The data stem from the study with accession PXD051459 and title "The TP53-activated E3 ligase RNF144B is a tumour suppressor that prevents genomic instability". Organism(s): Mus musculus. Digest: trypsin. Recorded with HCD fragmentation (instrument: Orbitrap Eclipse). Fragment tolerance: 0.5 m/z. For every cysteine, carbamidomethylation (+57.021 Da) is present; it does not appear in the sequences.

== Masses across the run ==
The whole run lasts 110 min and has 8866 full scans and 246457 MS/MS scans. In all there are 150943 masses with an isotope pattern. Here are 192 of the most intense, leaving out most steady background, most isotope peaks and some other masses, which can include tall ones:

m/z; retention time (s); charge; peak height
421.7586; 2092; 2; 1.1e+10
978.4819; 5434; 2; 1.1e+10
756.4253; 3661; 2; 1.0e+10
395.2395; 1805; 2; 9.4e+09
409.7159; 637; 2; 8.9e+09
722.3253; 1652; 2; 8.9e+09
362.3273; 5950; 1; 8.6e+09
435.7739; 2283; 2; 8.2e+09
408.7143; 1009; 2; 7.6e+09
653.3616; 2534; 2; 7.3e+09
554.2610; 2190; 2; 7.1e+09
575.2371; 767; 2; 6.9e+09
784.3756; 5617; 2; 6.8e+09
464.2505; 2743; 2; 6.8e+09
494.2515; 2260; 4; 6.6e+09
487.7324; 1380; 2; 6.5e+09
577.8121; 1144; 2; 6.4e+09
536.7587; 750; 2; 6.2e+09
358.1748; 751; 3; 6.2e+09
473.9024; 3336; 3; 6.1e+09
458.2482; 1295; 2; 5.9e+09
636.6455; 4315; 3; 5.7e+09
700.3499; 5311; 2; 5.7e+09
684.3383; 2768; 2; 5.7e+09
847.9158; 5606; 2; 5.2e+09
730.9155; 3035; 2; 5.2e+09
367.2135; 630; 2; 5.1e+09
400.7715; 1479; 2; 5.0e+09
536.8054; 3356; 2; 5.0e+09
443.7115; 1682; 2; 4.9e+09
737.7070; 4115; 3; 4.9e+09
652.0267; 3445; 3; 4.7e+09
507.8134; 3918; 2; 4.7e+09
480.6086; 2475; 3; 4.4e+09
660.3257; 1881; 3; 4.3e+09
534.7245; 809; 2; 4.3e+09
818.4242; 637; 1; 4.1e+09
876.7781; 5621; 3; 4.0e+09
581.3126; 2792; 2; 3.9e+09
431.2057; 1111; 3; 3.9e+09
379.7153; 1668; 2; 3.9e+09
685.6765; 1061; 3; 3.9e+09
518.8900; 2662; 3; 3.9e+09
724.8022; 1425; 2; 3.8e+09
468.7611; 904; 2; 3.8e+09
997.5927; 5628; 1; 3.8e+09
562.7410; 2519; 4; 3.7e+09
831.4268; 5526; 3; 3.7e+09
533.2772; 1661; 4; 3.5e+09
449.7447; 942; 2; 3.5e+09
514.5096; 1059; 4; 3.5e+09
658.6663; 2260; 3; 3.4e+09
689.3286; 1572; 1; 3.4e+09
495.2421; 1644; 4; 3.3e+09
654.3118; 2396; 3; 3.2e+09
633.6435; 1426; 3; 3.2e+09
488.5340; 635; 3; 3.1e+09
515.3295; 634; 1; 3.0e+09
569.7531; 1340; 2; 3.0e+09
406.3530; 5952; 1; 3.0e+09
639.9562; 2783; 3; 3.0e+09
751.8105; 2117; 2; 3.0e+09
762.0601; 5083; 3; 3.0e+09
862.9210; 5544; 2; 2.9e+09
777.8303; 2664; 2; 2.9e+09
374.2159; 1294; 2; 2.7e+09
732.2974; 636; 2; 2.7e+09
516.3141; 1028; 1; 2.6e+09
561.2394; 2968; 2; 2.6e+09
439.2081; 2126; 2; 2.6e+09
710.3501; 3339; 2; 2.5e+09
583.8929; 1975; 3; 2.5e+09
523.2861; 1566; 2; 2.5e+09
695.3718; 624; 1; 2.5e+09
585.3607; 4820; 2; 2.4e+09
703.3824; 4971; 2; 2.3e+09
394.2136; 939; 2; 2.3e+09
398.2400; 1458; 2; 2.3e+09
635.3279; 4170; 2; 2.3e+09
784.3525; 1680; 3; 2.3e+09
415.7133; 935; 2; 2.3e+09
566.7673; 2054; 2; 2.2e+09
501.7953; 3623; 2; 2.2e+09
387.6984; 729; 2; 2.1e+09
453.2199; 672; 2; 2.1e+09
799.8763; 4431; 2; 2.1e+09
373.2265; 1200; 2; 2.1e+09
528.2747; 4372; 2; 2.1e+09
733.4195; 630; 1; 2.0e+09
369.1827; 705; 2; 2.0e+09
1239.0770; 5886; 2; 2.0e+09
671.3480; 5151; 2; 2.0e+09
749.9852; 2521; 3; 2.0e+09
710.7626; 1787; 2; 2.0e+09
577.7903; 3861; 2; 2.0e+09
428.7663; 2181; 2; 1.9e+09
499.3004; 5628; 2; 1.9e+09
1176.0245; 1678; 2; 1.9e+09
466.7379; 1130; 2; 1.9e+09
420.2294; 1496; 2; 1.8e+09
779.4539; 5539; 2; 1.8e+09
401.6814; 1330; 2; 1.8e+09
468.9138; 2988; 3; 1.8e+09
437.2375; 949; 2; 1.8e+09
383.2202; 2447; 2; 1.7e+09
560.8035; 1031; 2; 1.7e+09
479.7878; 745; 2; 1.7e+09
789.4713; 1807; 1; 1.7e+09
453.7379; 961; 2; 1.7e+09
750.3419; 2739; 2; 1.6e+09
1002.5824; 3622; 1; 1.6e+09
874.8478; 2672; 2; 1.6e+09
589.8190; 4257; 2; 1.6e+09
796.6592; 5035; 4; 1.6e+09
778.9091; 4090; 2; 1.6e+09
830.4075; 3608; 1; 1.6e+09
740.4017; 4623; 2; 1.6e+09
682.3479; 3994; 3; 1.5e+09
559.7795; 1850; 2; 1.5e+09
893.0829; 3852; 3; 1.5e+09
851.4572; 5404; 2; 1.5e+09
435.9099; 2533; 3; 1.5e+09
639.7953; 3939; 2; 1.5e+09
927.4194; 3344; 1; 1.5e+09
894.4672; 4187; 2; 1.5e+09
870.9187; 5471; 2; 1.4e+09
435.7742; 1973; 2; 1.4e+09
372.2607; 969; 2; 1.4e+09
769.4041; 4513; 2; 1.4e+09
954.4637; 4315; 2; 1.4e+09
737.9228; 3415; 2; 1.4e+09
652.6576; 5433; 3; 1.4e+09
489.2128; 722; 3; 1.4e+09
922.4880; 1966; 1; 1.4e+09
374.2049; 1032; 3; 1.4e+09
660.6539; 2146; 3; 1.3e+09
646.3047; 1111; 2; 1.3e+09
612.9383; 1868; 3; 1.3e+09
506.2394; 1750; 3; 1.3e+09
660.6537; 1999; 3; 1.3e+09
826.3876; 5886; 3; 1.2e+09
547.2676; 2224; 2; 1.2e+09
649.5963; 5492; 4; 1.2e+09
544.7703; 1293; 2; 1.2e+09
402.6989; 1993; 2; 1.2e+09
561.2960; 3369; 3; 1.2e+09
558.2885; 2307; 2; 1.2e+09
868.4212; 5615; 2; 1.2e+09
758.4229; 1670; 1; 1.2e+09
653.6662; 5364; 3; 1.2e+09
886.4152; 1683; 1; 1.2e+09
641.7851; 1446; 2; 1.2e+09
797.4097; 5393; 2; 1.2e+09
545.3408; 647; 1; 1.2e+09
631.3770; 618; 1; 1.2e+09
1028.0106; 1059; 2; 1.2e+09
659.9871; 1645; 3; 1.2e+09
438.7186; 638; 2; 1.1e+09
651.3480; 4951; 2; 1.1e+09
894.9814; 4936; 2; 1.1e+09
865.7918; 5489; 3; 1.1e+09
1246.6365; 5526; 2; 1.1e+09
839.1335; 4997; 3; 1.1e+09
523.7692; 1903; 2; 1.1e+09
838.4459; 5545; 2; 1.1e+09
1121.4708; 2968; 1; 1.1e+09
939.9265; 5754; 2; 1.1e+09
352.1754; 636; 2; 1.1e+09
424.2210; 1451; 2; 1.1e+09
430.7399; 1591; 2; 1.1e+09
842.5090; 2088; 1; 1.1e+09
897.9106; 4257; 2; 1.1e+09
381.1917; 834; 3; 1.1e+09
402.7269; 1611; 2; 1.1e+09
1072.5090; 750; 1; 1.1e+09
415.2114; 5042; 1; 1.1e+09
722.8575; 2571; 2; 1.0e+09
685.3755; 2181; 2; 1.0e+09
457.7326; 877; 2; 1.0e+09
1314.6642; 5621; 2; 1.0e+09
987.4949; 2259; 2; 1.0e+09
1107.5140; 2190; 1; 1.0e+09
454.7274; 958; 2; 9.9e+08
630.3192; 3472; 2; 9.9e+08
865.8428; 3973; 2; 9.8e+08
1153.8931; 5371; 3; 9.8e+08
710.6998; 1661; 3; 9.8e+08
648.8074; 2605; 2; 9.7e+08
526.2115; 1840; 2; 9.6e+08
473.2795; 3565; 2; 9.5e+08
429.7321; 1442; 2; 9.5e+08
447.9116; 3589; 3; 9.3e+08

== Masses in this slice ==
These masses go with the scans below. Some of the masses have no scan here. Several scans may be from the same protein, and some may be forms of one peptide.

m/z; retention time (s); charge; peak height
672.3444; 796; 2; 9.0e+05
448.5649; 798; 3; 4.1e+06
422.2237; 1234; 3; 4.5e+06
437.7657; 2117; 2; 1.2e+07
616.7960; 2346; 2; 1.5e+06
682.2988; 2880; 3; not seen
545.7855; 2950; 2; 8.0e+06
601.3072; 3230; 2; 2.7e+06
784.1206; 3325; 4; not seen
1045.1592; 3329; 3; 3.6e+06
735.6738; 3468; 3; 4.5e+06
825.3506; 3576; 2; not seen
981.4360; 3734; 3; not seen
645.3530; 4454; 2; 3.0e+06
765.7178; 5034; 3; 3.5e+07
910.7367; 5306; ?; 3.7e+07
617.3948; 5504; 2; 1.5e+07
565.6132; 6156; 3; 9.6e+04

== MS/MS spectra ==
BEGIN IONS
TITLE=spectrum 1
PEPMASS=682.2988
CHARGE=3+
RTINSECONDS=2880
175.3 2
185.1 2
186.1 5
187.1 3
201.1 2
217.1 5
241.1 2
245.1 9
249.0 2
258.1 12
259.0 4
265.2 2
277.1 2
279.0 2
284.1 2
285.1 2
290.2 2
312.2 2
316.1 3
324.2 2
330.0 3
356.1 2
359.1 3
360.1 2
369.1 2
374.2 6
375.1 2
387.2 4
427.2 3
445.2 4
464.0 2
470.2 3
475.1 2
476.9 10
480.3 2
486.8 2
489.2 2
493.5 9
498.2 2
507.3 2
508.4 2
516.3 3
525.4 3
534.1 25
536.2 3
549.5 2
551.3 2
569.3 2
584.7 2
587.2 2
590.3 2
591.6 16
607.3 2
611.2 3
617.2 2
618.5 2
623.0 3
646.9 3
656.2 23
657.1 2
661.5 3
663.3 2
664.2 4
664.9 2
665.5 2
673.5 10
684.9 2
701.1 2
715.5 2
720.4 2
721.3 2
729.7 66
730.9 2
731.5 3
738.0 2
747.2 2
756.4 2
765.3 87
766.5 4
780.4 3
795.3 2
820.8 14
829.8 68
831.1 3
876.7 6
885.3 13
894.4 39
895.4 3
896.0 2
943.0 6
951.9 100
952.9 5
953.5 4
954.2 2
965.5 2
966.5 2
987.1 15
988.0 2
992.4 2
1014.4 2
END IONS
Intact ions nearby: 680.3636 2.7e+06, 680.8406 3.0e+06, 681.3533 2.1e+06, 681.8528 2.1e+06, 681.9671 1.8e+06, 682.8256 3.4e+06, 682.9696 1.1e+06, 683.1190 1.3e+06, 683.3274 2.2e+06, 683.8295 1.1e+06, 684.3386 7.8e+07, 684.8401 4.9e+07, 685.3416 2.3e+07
Plausible peptides:
1) AADEEAFEDN[Deamidated]SEEYIRR [0.90]
Labelled peaks: 258.1 b3 | 387.2 b4 | 476.9 y7++ | 498.2 b5-H2O | 516.3 b5 | 534.1 y8++ | 569.3 b6-H2O | 591.6 y9++ | 656.2 y10++ | 729.7 y11++ | 765.3 y12++ | 820.8 y13-H2O++ | 829.8 y13++ | 885.3 y14-H2O++ | 894.4 y14++ | 951.9 y15++

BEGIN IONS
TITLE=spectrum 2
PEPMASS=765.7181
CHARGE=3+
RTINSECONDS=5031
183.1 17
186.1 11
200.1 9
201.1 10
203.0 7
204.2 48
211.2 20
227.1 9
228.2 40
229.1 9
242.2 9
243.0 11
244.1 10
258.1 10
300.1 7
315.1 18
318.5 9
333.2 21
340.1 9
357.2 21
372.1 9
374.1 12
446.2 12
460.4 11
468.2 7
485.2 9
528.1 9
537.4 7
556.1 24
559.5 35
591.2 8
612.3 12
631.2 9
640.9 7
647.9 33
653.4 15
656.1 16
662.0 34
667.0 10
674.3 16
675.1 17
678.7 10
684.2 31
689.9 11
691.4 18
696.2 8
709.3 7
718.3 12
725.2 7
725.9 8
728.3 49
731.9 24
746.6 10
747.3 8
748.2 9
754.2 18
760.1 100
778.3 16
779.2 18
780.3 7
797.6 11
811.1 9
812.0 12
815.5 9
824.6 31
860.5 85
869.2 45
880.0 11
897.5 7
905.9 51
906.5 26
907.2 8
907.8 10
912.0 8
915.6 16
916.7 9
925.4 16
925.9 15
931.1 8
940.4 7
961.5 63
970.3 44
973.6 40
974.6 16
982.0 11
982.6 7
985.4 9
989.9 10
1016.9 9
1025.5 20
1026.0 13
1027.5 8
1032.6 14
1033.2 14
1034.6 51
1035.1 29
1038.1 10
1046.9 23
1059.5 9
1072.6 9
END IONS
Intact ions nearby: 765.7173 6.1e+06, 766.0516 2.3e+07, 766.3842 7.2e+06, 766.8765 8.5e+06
Plausible peptides:
1) LNEQYEHASIHLWDLLEGK [0.99]
Labelled peaks: 204.2 y2 | 211.2 b2-NH3 | 228.2 b2 | 333.2 y3 | 357.2 b3 | 446.2 y4 | 468.2 b4-NH3 | 556.1 y9++ | 559.5 y5 | 656.1 y11++ | 662.0 b11++ | 691.4 y12++ | 728.3 y18+++ | 824.6 y14++ | 860.5 y7 | 869.2 b14++ | 905.9 y15++ | 970.3 y16++ | 973.6 y8 | 974.6 y8 isotope | 982.0 b16++ | 1034.6 y17++ | 1072.6 b9

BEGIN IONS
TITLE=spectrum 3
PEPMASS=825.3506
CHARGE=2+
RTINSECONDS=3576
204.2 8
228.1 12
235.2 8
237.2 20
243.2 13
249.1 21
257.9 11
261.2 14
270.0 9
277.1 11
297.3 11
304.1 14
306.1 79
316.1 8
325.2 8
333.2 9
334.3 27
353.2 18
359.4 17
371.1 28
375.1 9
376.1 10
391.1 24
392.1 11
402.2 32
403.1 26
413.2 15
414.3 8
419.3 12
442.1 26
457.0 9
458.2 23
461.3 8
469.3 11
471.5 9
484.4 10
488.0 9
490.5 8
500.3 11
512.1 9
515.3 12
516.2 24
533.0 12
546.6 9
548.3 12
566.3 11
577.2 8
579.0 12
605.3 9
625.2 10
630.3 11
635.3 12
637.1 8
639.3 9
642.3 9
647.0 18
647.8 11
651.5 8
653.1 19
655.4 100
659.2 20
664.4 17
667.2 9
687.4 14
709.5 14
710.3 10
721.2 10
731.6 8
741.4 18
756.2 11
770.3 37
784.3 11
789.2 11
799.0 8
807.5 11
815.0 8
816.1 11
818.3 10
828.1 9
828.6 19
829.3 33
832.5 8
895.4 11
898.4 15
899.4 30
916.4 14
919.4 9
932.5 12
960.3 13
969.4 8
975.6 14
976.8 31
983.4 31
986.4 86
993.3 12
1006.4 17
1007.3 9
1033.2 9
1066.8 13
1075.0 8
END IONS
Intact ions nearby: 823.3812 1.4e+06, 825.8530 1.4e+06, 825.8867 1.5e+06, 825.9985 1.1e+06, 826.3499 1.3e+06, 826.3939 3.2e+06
Plausible peptides:
1) AAYLNMSEDPSHPSM [0.99]
Labelled peaks: 237.2 y2 | 306.1 b3 | 316.1 y3-H2O | 419.3 b4 | 515.3 b5-H2O | 516.2 b5-NH3 | 655.4 y6 | 664.4 b6 | 770.3 y7 | 899.4 y8 | 986.4 y9

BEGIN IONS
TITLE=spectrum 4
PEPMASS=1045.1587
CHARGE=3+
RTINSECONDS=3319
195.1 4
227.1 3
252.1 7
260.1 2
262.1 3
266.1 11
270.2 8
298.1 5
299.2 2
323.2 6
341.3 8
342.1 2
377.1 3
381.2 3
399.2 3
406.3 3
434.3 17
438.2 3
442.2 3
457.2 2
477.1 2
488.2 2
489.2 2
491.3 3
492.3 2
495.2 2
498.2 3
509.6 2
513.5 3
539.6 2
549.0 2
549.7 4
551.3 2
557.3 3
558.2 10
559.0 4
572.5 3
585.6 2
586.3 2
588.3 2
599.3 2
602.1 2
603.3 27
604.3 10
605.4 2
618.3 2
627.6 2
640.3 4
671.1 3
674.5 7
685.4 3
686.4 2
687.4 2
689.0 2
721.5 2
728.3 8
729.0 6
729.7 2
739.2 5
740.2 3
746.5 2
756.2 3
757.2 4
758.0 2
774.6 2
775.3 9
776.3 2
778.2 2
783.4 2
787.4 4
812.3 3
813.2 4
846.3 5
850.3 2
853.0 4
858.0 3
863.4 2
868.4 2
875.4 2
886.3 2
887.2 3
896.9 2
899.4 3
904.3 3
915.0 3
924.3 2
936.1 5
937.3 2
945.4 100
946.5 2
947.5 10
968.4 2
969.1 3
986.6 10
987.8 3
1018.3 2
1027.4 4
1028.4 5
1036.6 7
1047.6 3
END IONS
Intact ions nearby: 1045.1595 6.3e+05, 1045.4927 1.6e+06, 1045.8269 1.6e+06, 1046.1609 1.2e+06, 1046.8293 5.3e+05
Plausible peptides:
1) STAPEATVECAQPPAPAPATAPATATAPEDDK [0.99]
Labelled peaks: 260.1 b3 | 262.1 y2 | 557.3 b6 | 558.2 y11++ | 603.3 y5 | 604.3 y5 isotope | 775.3 y7 | 776.3 y7 isotope | 846.3 y8 | 886.3 b9 | 945.4 y20++ | 947.5 y9

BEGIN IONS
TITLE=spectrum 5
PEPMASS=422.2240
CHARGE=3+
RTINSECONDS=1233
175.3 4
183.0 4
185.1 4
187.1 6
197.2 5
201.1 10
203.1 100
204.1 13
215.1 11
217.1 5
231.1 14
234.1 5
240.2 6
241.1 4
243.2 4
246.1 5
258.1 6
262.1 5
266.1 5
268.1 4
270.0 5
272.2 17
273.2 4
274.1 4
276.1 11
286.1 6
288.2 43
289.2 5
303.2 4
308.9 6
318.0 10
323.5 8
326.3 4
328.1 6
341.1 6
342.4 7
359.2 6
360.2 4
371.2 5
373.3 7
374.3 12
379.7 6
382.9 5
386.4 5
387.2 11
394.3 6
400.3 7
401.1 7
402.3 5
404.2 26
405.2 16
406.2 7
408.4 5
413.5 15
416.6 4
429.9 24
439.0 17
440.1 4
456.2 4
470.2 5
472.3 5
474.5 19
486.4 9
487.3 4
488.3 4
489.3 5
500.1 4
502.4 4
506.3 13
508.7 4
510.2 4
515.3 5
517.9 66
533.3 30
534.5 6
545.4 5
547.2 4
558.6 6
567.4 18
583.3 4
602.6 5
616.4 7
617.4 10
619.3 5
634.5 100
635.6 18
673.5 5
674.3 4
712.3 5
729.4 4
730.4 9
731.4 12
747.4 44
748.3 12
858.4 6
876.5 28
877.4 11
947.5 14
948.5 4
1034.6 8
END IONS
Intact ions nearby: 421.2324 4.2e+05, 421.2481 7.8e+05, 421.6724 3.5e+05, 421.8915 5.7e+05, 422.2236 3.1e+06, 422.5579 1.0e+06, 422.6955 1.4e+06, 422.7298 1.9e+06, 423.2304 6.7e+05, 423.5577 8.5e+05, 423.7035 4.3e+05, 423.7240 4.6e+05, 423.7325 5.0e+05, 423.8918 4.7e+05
Plausible peptides:
1) MVSAEITETRK [0.99]
Labelled peaks: 203.1 a2 | 231.1 b2 | 303.2 y2 | 374.3 y6++ | 387.2 y3-NH3 | 404.2 y3 | 429.9 y7-H2O++ | 439.0 y7++ | 474.5 y8++ | 515.3 y4-H2O | 517.9 y9++ | 533.3 y4 | 567.4 y10++ | 634.5 y5 | 635.6 y5 isotope | 730.4 y6-NH3 | 747.4 y6 | 748.3 y6 isotope | 876.5 y7 | 877.4 y7 isotope | 947.5 y8 | 948.5 y8 isotope | 1034.6 y9

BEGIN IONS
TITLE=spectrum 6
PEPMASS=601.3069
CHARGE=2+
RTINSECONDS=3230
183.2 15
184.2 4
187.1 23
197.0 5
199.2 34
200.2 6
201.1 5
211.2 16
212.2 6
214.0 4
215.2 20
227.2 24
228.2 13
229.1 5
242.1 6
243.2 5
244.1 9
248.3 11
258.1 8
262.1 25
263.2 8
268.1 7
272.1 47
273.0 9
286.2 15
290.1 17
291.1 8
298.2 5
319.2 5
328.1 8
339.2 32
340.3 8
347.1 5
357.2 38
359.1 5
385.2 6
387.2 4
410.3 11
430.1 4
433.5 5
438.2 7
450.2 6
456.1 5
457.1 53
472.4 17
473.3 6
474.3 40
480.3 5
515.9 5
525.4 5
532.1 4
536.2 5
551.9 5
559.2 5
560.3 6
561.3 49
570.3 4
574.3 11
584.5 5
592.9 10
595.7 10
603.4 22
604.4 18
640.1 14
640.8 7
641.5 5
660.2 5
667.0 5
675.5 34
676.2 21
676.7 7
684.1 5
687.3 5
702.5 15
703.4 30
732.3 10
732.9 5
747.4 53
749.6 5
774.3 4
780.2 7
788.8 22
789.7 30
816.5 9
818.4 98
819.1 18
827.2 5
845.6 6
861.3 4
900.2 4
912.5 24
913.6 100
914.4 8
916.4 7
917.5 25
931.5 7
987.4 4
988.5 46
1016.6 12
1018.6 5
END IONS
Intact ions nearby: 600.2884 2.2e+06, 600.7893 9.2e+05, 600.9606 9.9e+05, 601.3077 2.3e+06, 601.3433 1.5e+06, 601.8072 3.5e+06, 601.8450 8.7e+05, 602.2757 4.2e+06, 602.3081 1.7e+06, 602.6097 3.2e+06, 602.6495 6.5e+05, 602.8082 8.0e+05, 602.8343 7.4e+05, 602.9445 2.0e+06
Plausible peptides:
1) CEPIVMTVPR [0.60]
Labelled peaks: 262.1 a2 | 272.1 y2 | 290.1 b2 | 359.1 a3 | 387.2 b3 | 457.1 y8++ | 472.4 y4 | 473.3 y4 isotope | 603.4 y5 | 702.5 y6 | 912.5 y8

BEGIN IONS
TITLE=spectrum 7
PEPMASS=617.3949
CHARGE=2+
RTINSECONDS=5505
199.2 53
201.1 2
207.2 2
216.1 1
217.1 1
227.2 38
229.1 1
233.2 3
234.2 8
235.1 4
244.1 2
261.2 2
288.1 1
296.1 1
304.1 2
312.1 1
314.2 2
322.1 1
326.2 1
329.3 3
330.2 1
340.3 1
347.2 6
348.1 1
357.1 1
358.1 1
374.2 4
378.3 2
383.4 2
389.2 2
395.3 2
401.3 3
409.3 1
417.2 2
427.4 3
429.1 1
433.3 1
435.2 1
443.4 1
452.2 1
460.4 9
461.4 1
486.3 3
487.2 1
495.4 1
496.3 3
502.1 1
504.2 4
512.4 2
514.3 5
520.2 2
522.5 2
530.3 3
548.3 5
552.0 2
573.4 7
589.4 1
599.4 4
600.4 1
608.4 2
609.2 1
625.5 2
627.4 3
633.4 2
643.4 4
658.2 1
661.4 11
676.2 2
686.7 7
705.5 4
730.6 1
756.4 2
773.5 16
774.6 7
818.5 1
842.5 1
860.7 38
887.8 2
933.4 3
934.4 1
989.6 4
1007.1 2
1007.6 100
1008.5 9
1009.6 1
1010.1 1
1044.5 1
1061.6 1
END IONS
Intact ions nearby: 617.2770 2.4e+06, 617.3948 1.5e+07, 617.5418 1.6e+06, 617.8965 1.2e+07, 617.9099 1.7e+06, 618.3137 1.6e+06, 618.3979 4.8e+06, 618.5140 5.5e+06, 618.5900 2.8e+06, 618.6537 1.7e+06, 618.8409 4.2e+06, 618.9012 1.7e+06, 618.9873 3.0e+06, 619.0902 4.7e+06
Plausible peptides:
1) ILFSSLILISK [0.99]
Labelled peaks: 199.2 a2 | 227.2 b2 | 234.2 y2 | 329.3 y3-H2O | 347.2 y3 | 374.2 b3 | 460.4 y4 | 530.3 b5-H2O | 548.3 b5 | 573.4 y5 | 633.4 a6 | 643.4 b6-H2O | 661.4 b6 | 686.7 y6 | 773.5 y7 | 860.7 y8 | 989.6 y9-H2O | 1007.6 y9 | 1008.5 y9 isotope

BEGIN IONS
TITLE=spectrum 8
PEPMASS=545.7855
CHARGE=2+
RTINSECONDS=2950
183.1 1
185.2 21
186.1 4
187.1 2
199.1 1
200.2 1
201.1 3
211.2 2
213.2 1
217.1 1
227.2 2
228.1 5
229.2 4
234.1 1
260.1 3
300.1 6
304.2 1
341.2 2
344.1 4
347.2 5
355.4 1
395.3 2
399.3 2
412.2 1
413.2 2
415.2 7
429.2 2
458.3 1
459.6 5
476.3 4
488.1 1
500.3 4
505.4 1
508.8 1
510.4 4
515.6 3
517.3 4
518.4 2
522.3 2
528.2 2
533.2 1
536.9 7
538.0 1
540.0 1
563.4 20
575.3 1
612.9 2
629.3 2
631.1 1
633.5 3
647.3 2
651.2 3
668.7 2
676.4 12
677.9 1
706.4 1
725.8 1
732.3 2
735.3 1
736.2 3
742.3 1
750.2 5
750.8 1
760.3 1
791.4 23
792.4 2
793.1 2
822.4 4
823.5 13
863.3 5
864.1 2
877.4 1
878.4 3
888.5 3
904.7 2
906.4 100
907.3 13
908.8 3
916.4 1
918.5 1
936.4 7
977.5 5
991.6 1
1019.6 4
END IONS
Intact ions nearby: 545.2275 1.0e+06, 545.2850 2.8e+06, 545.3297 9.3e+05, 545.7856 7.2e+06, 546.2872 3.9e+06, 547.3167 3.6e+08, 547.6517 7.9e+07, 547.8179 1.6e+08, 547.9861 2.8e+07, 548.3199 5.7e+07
Plausible peptides:
1) ALDDISESIK [0.99]
Labelled peaks: 185.2 b2 | 260.1 y2 | 300.1 b3 | 347.2 y3 | 415.2 b4 | 476.3 y4 | 500.3 a5 | 528.2 b5 | 536.9 precursor-H2O++ | 563.4 y5 | 676.4 y6 | 791.4 y7 | 792.4 y7 isotope | 888.5 y8-H2O | 906.4 y8 | 907.3 y8 isotope | 1019.6 y9

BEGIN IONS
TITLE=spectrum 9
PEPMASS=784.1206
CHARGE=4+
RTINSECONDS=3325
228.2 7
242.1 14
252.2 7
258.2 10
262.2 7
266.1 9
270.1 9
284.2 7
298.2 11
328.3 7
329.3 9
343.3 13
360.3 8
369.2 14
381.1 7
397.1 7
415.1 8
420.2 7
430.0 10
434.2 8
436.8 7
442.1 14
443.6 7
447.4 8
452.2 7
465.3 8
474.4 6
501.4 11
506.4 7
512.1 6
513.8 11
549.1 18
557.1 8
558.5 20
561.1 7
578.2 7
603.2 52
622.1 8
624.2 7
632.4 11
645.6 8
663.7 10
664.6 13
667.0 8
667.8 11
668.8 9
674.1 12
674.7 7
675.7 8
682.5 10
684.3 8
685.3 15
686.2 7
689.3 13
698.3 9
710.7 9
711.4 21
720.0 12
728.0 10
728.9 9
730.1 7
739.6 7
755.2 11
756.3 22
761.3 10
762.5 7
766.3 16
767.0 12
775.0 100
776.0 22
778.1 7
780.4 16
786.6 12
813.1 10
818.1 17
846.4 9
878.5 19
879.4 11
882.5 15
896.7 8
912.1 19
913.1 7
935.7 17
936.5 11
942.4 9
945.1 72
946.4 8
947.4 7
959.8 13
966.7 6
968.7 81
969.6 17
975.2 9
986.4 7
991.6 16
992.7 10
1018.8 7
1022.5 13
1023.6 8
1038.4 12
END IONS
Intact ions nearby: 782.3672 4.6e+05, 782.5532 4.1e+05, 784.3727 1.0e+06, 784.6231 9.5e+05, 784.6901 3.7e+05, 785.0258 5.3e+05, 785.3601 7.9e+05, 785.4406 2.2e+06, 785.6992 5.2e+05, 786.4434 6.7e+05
The same neutral mass as scan 4, at another charge and at about the same time. Recurring here: scan 4's b6, y2, y5, y7, y8 and y20++.
Plausible peptides:
1) STAPEATVECAQPPAPAPATAPATATAPEDDK [0.90]
Labelled peaks: 242.1 b3-H2O | 262.2 y2 | 557.1 b6 | 603.2 y5 | 775.0 y7 | 776.0 y7 isotope | 846.4 y8 | 896.7 y19++ | 945.1 y20++

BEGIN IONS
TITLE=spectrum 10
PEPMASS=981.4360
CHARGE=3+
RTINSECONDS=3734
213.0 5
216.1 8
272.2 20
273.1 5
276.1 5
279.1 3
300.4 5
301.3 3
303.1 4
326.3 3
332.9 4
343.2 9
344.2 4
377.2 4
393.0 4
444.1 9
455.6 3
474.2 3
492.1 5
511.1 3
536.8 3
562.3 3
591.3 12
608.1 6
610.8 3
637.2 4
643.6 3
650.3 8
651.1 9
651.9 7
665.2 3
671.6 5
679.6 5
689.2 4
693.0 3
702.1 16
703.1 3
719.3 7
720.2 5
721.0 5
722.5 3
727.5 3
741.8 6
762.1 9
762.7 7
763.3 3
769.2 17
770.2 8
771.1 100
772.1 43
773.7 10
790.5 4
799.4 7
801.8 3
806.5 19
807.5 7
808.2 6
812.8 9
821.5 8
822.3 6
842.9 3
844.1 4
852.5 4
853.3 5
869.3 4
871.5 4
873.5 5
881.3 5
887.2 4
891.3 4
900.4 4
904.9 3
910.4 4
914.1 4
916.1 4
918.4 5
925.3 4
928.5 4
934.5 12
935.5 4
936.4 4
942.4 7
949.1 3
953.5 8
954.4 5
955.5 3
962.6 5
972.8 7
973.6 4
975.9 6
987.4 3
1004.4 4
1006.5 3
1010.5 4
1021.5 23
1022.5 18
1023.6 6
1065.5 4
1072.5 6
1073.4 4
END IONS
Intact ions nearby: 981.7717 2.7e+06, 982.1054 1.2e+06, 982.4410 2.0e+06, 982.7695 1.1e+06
Plausible peptides:
1) GGYDGYRPSFSNTPN[Deamidated]SGYSQSQFTAPR [0.65]
2) GGYDGYRPSFSN[Deamidated]TPNSGYSQSQFTAPR [0.15]
3) GGYDGYRPSFSNTPNSGYSQ[Deamidated]SQFTAPR [0.05]
The site of the modification is ambiguous.
Labelled peaks for the first candidate: 272.2 y2 | 343.2 y3 | 444.1 y4 | 591.3 y5 | 702.1 b13++ | 762.1 y14-H2O++ | 769.2 b7 | 770.2 b7 isotope | 771.1 y14++ | 806.5 y7 | 807.5 y7 isotope | 821.5 y15++ | 934.5 y8 | 953.5 b9 | 954.4 b9 isotope | 1021.5 y9 | 1022.5 y9 isotope

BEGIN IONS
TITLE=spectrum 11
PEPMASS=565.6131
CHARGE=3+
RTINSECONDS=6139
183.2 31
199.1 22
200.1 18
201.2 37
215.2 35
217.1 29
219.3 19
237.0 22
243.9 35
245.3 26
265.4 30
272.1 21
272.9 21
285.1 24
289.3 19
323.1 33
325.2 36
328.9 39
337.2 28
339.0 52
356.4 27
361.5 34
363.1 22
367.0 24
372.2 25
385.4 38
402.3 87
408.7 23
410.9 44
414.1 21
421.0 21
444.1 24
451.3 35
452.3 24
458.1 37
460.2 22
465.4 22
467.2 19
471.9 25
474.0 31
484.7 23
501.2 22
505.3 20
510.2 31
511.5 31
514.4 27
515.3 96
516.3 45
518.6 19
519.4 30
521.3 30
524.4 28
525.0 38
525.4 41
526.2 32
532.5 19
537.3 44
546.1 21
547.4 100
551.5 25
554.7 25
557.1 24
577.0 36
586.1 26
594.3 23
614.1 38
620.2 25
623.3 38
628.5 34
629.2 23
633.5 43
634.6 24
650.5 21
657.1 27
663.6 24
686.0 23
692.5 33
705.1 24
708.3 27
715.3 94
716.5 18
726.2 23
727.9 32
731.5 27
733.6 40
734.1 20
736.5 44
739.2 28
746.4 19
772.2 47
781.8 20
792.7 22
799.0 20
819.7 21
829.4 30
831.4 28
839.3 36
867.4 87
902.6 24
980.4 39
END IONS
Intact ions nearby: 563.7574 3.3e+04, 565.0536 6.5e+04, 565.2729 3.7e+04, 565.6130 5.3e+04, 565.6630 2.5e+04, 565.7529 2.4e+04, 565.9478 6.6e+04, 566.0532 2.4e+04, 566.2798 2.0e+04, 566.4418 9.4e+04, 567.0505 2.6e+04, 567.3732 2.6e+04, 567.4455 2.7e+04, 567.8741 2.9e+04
Plausible peptides: not identified

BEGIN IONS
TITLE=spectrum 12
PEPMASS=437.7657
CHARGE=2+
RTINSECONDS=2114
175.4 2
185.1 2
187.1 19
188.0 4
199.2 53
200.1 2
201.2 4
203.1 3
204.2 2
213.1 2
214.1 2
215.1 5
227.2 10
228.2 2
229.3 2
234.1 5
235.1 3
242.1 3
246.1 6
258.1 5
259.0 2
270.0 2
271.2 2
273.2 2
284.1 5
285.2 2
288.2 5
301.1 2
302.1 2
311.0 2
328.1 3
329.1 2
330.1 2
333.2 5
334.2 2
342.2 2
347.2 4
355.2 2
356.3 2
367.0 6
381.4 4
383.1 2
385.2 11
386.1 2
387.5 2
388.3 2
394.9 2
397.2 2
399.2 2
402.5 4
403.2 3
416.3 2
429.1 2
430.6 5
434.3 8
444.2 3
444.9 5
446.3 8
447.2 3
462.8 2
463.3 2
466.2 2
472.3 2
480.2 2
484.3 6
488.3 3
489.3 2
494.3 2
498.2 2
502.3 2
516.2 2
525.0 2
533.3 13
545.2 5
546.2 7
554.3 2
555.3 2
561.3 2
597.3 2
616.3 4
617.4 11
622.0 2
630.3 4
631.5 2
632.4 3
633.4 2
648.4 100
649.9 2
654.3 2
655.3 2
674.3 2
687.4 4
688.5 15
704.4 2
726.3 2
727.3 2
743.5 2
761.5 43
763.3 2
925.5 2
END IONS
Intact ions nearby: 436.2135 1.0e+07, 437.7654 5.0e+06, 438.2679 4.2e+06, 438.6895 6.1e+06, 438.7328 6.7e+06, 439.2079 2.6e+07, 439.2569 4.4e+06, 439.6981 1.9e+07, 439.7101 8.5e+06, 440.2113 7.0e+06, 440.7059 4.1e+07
Plausible peptides:
1) IIDVSTVK [0.90]
Labelled peaks: 199.2 a2 | 227.2 b2 | 246.1 y2 | 342.2 b3 | 347.2 y3 | 434.3 y4 | 533.3 y5 | 648.4 y6 | 743.5 y7-H2O | 761.5 y7

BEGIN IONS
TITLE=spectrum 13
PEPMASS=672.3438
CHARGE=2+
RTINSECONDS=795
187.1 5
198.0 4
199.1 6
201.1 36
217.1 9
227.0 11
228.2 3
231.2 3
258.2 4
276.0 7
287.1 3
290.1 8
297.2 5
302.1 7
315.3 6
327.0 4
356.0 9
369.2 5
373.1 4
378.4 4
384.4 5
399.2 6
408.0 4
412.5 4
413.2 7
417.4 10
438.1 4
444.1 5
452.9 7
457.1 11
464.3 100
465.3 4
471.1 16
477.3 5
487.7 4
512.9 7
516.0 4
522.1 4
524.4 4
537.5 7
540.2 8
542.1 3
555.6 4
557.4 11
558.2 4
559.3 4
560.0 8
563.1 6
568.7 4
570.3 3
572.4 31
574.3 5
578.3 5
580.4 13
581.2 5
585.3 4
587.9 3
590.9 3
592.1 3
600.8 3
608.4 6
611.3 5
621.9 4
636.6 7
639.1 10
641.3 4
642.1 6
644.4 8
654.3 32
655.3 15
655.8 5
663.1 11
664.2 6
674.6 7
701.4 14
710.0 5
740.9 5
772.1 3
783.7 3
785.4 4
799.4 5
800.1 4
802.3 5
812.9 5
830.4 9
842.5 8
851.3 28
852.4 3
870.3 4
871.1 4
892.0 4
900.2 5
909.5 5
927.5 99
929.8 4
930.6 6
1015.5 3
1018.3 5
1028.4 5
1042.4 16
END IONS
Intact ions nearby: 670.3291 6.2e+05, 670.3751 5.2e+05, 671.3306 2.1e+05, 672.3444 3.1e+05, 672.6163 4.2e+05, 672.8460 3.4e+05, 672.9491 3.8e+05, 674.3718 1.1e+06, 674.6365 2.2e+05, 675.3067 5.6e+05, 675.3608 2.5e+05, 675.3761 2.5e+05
Plausible peptides:
1) TVTDPEETPARK [0.99]
Labelled peaks: 201.1 b2 | 302.1 b3 | 399.2 b4-H2O | 464.3 y8++ | 471.1 y4 | 572.4 y5 | 663.1 precursor-H2O++ | 701.4 y6 | 830.4 y7 | 909.5 y8-H2O | 927.5 y8 | 1042.4 y9

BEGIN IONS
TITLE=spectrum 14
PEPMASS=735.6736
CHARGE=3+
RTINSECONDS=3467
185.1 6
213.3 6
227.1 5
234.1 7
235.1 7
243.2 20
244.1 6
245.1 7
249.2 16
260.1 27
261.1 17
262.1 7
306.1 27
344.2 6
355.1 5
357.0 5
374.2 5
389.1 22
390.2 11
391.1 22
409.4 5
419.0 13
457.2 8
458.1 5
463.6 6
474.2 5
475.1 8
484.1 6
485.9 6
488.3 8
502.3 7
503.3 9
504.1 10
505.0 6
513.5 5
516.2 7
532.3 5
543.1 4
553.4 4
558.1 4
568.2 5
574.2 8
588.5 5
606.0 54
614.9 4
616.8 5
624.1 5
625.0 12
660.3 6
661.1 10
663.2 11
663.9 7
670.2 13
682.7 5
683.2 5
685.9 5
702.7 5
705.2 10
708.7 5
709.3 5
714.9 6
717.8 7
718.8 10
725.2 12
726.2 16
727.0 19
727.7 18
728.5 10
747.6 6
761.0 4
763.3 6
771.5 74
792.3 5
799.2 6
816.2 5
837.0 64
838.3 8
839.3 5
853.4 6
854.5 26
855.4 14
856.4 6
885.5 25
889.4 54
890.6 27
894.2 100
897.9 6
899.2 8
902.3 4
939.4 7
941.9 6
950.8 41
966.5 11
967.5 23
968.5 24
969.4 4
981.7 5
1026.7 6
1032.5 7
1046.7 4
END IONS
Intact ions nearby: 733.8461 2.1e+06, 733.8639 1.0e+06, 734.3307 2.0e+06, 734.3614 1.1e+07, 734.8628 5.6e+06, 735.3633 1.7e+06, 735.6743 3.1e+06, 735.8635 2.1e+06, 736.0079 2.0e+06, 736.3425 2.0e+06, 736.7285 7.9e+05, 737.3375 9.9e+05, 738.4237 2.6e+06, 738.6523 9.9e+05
Relative to scan 3, the neutral mass is about 555.31 Da heavier. The peaks in common include scan 3's b3 and b4. Moved by the same mass: that scan's y2 to 792.3 (y7 here).
Plausible peptides:
1) AAYLNMSEDPSHPSMALNTR [0.99]
Labelled peaks: 306.1 b3 | 419.0 b4 | 503.3 y4 | 574.2 y5 | 606.0 y11++ | 663.2 y12++ | 705.2 y6 | 727.7 y13++ | 771.5 y14++ | 792.3 y7 | 837.0 y15++ | 889.4 y8 | 890.6 y8 isotope | 894.2 y16++ | 950.8 y17++ | 967.5 a9

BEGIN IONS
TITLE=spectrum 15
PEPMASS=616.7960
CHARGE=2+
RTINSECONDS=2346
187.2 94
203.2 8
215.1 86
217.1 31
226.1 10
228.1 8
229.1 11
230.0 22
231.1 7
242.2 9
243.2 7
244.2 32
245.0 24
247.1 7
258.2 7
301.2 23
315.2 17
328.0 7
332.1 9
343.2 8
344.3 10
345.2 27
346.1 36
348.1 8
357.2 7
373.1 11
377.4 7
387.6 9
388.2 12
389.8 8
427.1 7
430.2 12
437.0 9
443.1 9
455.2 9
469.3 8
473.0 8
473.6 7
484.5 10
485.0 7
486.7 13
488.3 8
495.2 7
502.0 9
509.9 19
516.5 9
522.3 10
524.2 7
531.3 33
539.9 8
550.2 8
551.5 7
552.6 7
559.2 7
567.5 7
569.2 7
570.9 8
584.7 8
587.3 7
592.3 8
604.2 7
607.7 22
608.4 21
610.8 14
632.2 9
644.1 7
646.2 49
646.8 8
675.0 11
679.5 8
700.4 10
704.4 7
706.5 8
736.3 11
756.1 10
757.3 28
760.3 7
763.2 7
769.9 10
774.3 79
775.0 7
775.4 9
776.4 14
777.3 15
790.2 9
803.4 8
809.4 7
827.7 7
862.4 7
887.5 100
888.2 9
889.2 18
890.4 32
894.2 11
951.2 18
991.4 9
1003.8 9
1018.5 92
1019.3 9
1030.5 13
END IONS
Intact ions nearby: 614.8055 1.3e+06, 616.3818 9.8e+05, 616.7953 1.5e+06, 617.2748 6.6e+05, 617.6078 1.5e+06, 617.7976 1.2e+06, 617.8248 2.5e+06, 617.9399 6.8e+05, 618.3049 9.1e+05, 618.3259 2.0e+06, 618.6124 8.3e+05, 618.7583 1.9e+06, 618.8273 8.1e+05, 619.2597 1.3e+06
Plausible peptides:
1) DVMLQN[Deamidated]GETPK [0.99]
Labelled peaks: 187.2 a2 | 215.1 b2 | 244.2 y2 | 345.2 y3 | 346.1 b3 | 509.9 y9++ | 531.3 y5 | 569.2 b5-H2O | 587.3 b5 | 607.7 precursor-H2O++ | 646.2 y6 | 774.3 y7 | 887.5 y8 | 1018.5 y9

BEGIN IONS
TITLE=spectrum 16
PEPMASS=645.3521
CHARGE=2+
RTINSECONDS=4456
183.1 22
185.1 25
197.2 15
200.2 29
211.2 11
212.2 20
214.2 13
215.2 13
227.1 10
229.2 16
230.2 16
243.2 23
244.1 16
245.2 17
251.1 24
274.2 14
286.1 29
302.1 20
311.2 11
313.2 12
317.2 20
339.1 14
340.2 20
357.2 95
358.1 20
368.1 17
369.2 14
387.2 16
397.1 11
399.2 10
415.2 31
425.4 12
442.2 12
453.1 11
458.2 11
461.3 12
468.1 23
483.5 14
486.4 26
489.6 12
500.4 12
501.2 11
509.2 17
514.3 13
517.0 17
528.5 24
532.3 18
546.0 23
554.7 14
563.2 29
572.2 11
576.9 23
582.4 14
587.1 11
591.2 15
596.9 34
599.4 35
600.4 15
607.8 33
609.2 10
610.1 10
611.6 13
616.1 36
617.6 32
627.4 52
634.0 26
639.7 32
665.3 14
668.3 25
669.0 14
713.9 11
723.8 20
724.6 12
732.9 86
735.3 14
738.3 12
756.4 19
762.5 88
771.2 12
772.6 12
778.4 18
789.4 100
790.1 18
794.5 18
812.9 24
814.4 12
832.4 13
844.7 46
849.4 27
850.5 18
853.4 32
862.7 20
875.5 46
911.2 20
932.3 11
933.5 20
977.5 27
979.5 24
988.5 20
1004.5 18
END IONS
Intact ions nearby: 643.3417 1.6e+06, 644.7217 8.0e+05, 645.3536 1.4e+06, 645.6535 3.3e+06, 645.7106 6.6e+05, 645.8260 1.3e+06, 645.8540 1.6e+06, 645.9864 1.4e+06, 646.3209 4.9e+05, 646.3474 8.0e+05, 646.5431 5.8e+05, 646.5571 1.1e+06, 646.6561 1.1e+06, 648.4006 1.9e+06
Plausible peptides:
1) IGDELYLEPLK [0.99]
Labelled peaks: 243.2 y2-NH3 | 286.1 b3 | 340.2 y3-NH3 | 357.2 y3 | 358.1 y3 isotope | 387.2 a4 | 397.1 b4-H2O | 415.2 b4 | 486.4 y4 | 582.4 y5-NH3 | 599.4 y5 | 600.4 y5 isotope | 762.5 y6 | 875.5 y7 | 933.5 b8 | 1004.5 y8

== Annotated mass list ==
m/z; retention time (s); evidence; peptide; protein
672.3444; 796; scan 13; TVTDPEETPARK; Sde2
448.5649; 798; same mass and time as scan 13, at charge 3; TVTDPEETPARK; Sde2
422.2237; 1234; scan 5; MVSAEITETRK; Sde2
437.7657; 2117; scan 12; IIDVSTVK; Rexo2
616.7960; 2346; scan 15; DVMLQN[Deamidated]GETPK; Chd4
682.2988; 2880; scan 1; AADEEAFEDN[Deamidated]SEEYIRR; Cse1l
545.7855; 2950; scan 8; ALDDISESIK; Rexo2
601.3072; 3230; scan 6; CEPIVMTVPR (uncertain); Coro1b, if the peptide is right
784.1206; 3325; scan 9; STAPEATVECAQPPAPAPATAPATATAPEDDK; Chd4
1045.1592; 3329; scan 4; STAPEATVECAQPPAPAPATAPATATAPEDDK; Chd4
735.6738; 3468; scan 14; AAYLNMSEDPSHPSMALNTR; Chd4
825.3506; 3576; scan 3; AAYLNMSEDPSHPSM; Chd4
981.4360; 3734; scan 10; GGYDGYRPSFSNTPN[Deamidated]SGYSQSQFTAPR (site uncertain); Caprin1
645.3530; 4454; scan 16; IGDELYLEPLK; Rad9a
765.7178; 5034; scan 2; LNEQYEHASIHLWDLLEGK; Caprin1
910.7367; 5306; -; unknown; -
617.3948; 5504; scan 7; ILFSSLILISK; Cse1l
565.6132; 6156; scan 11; unknown; -

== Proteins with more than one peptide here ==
- Scans 1 and 7: 2 peptides of Exportin-2 (Cse1l, Q9ERK4). These scans cover residues 207-217 and 356-372 of its 971 residues.
- Scans 2 and 10: 2 peptides of Caprin-1 (Caprin1, Q60865). These scans cover residues 201-219 and 632-658 of its 707 residues.
- Scans 3, 4, 9, 14 and 15: 4 peptides of Chromodomain-helicase-DNA-binding protein 4 (Chd4, Q6PDQ2). These scans cover residues 1578-1609, 1674-1684 and 1805-1824 of its 1915 residues.
- Scans 5 and 13: 2 peptides of Splicing regulator SDE2 (Sde2, Q8K1J5). These scans cover residues 182-192 and 317-328 of its 448 residues.
- Scans 8 and 12: 2 peptides of Oligoribonuclease, mitochondrial (Rexo2, Q9D8S4). These scans cover residues 166-173 and 196-205 of its 237 residues.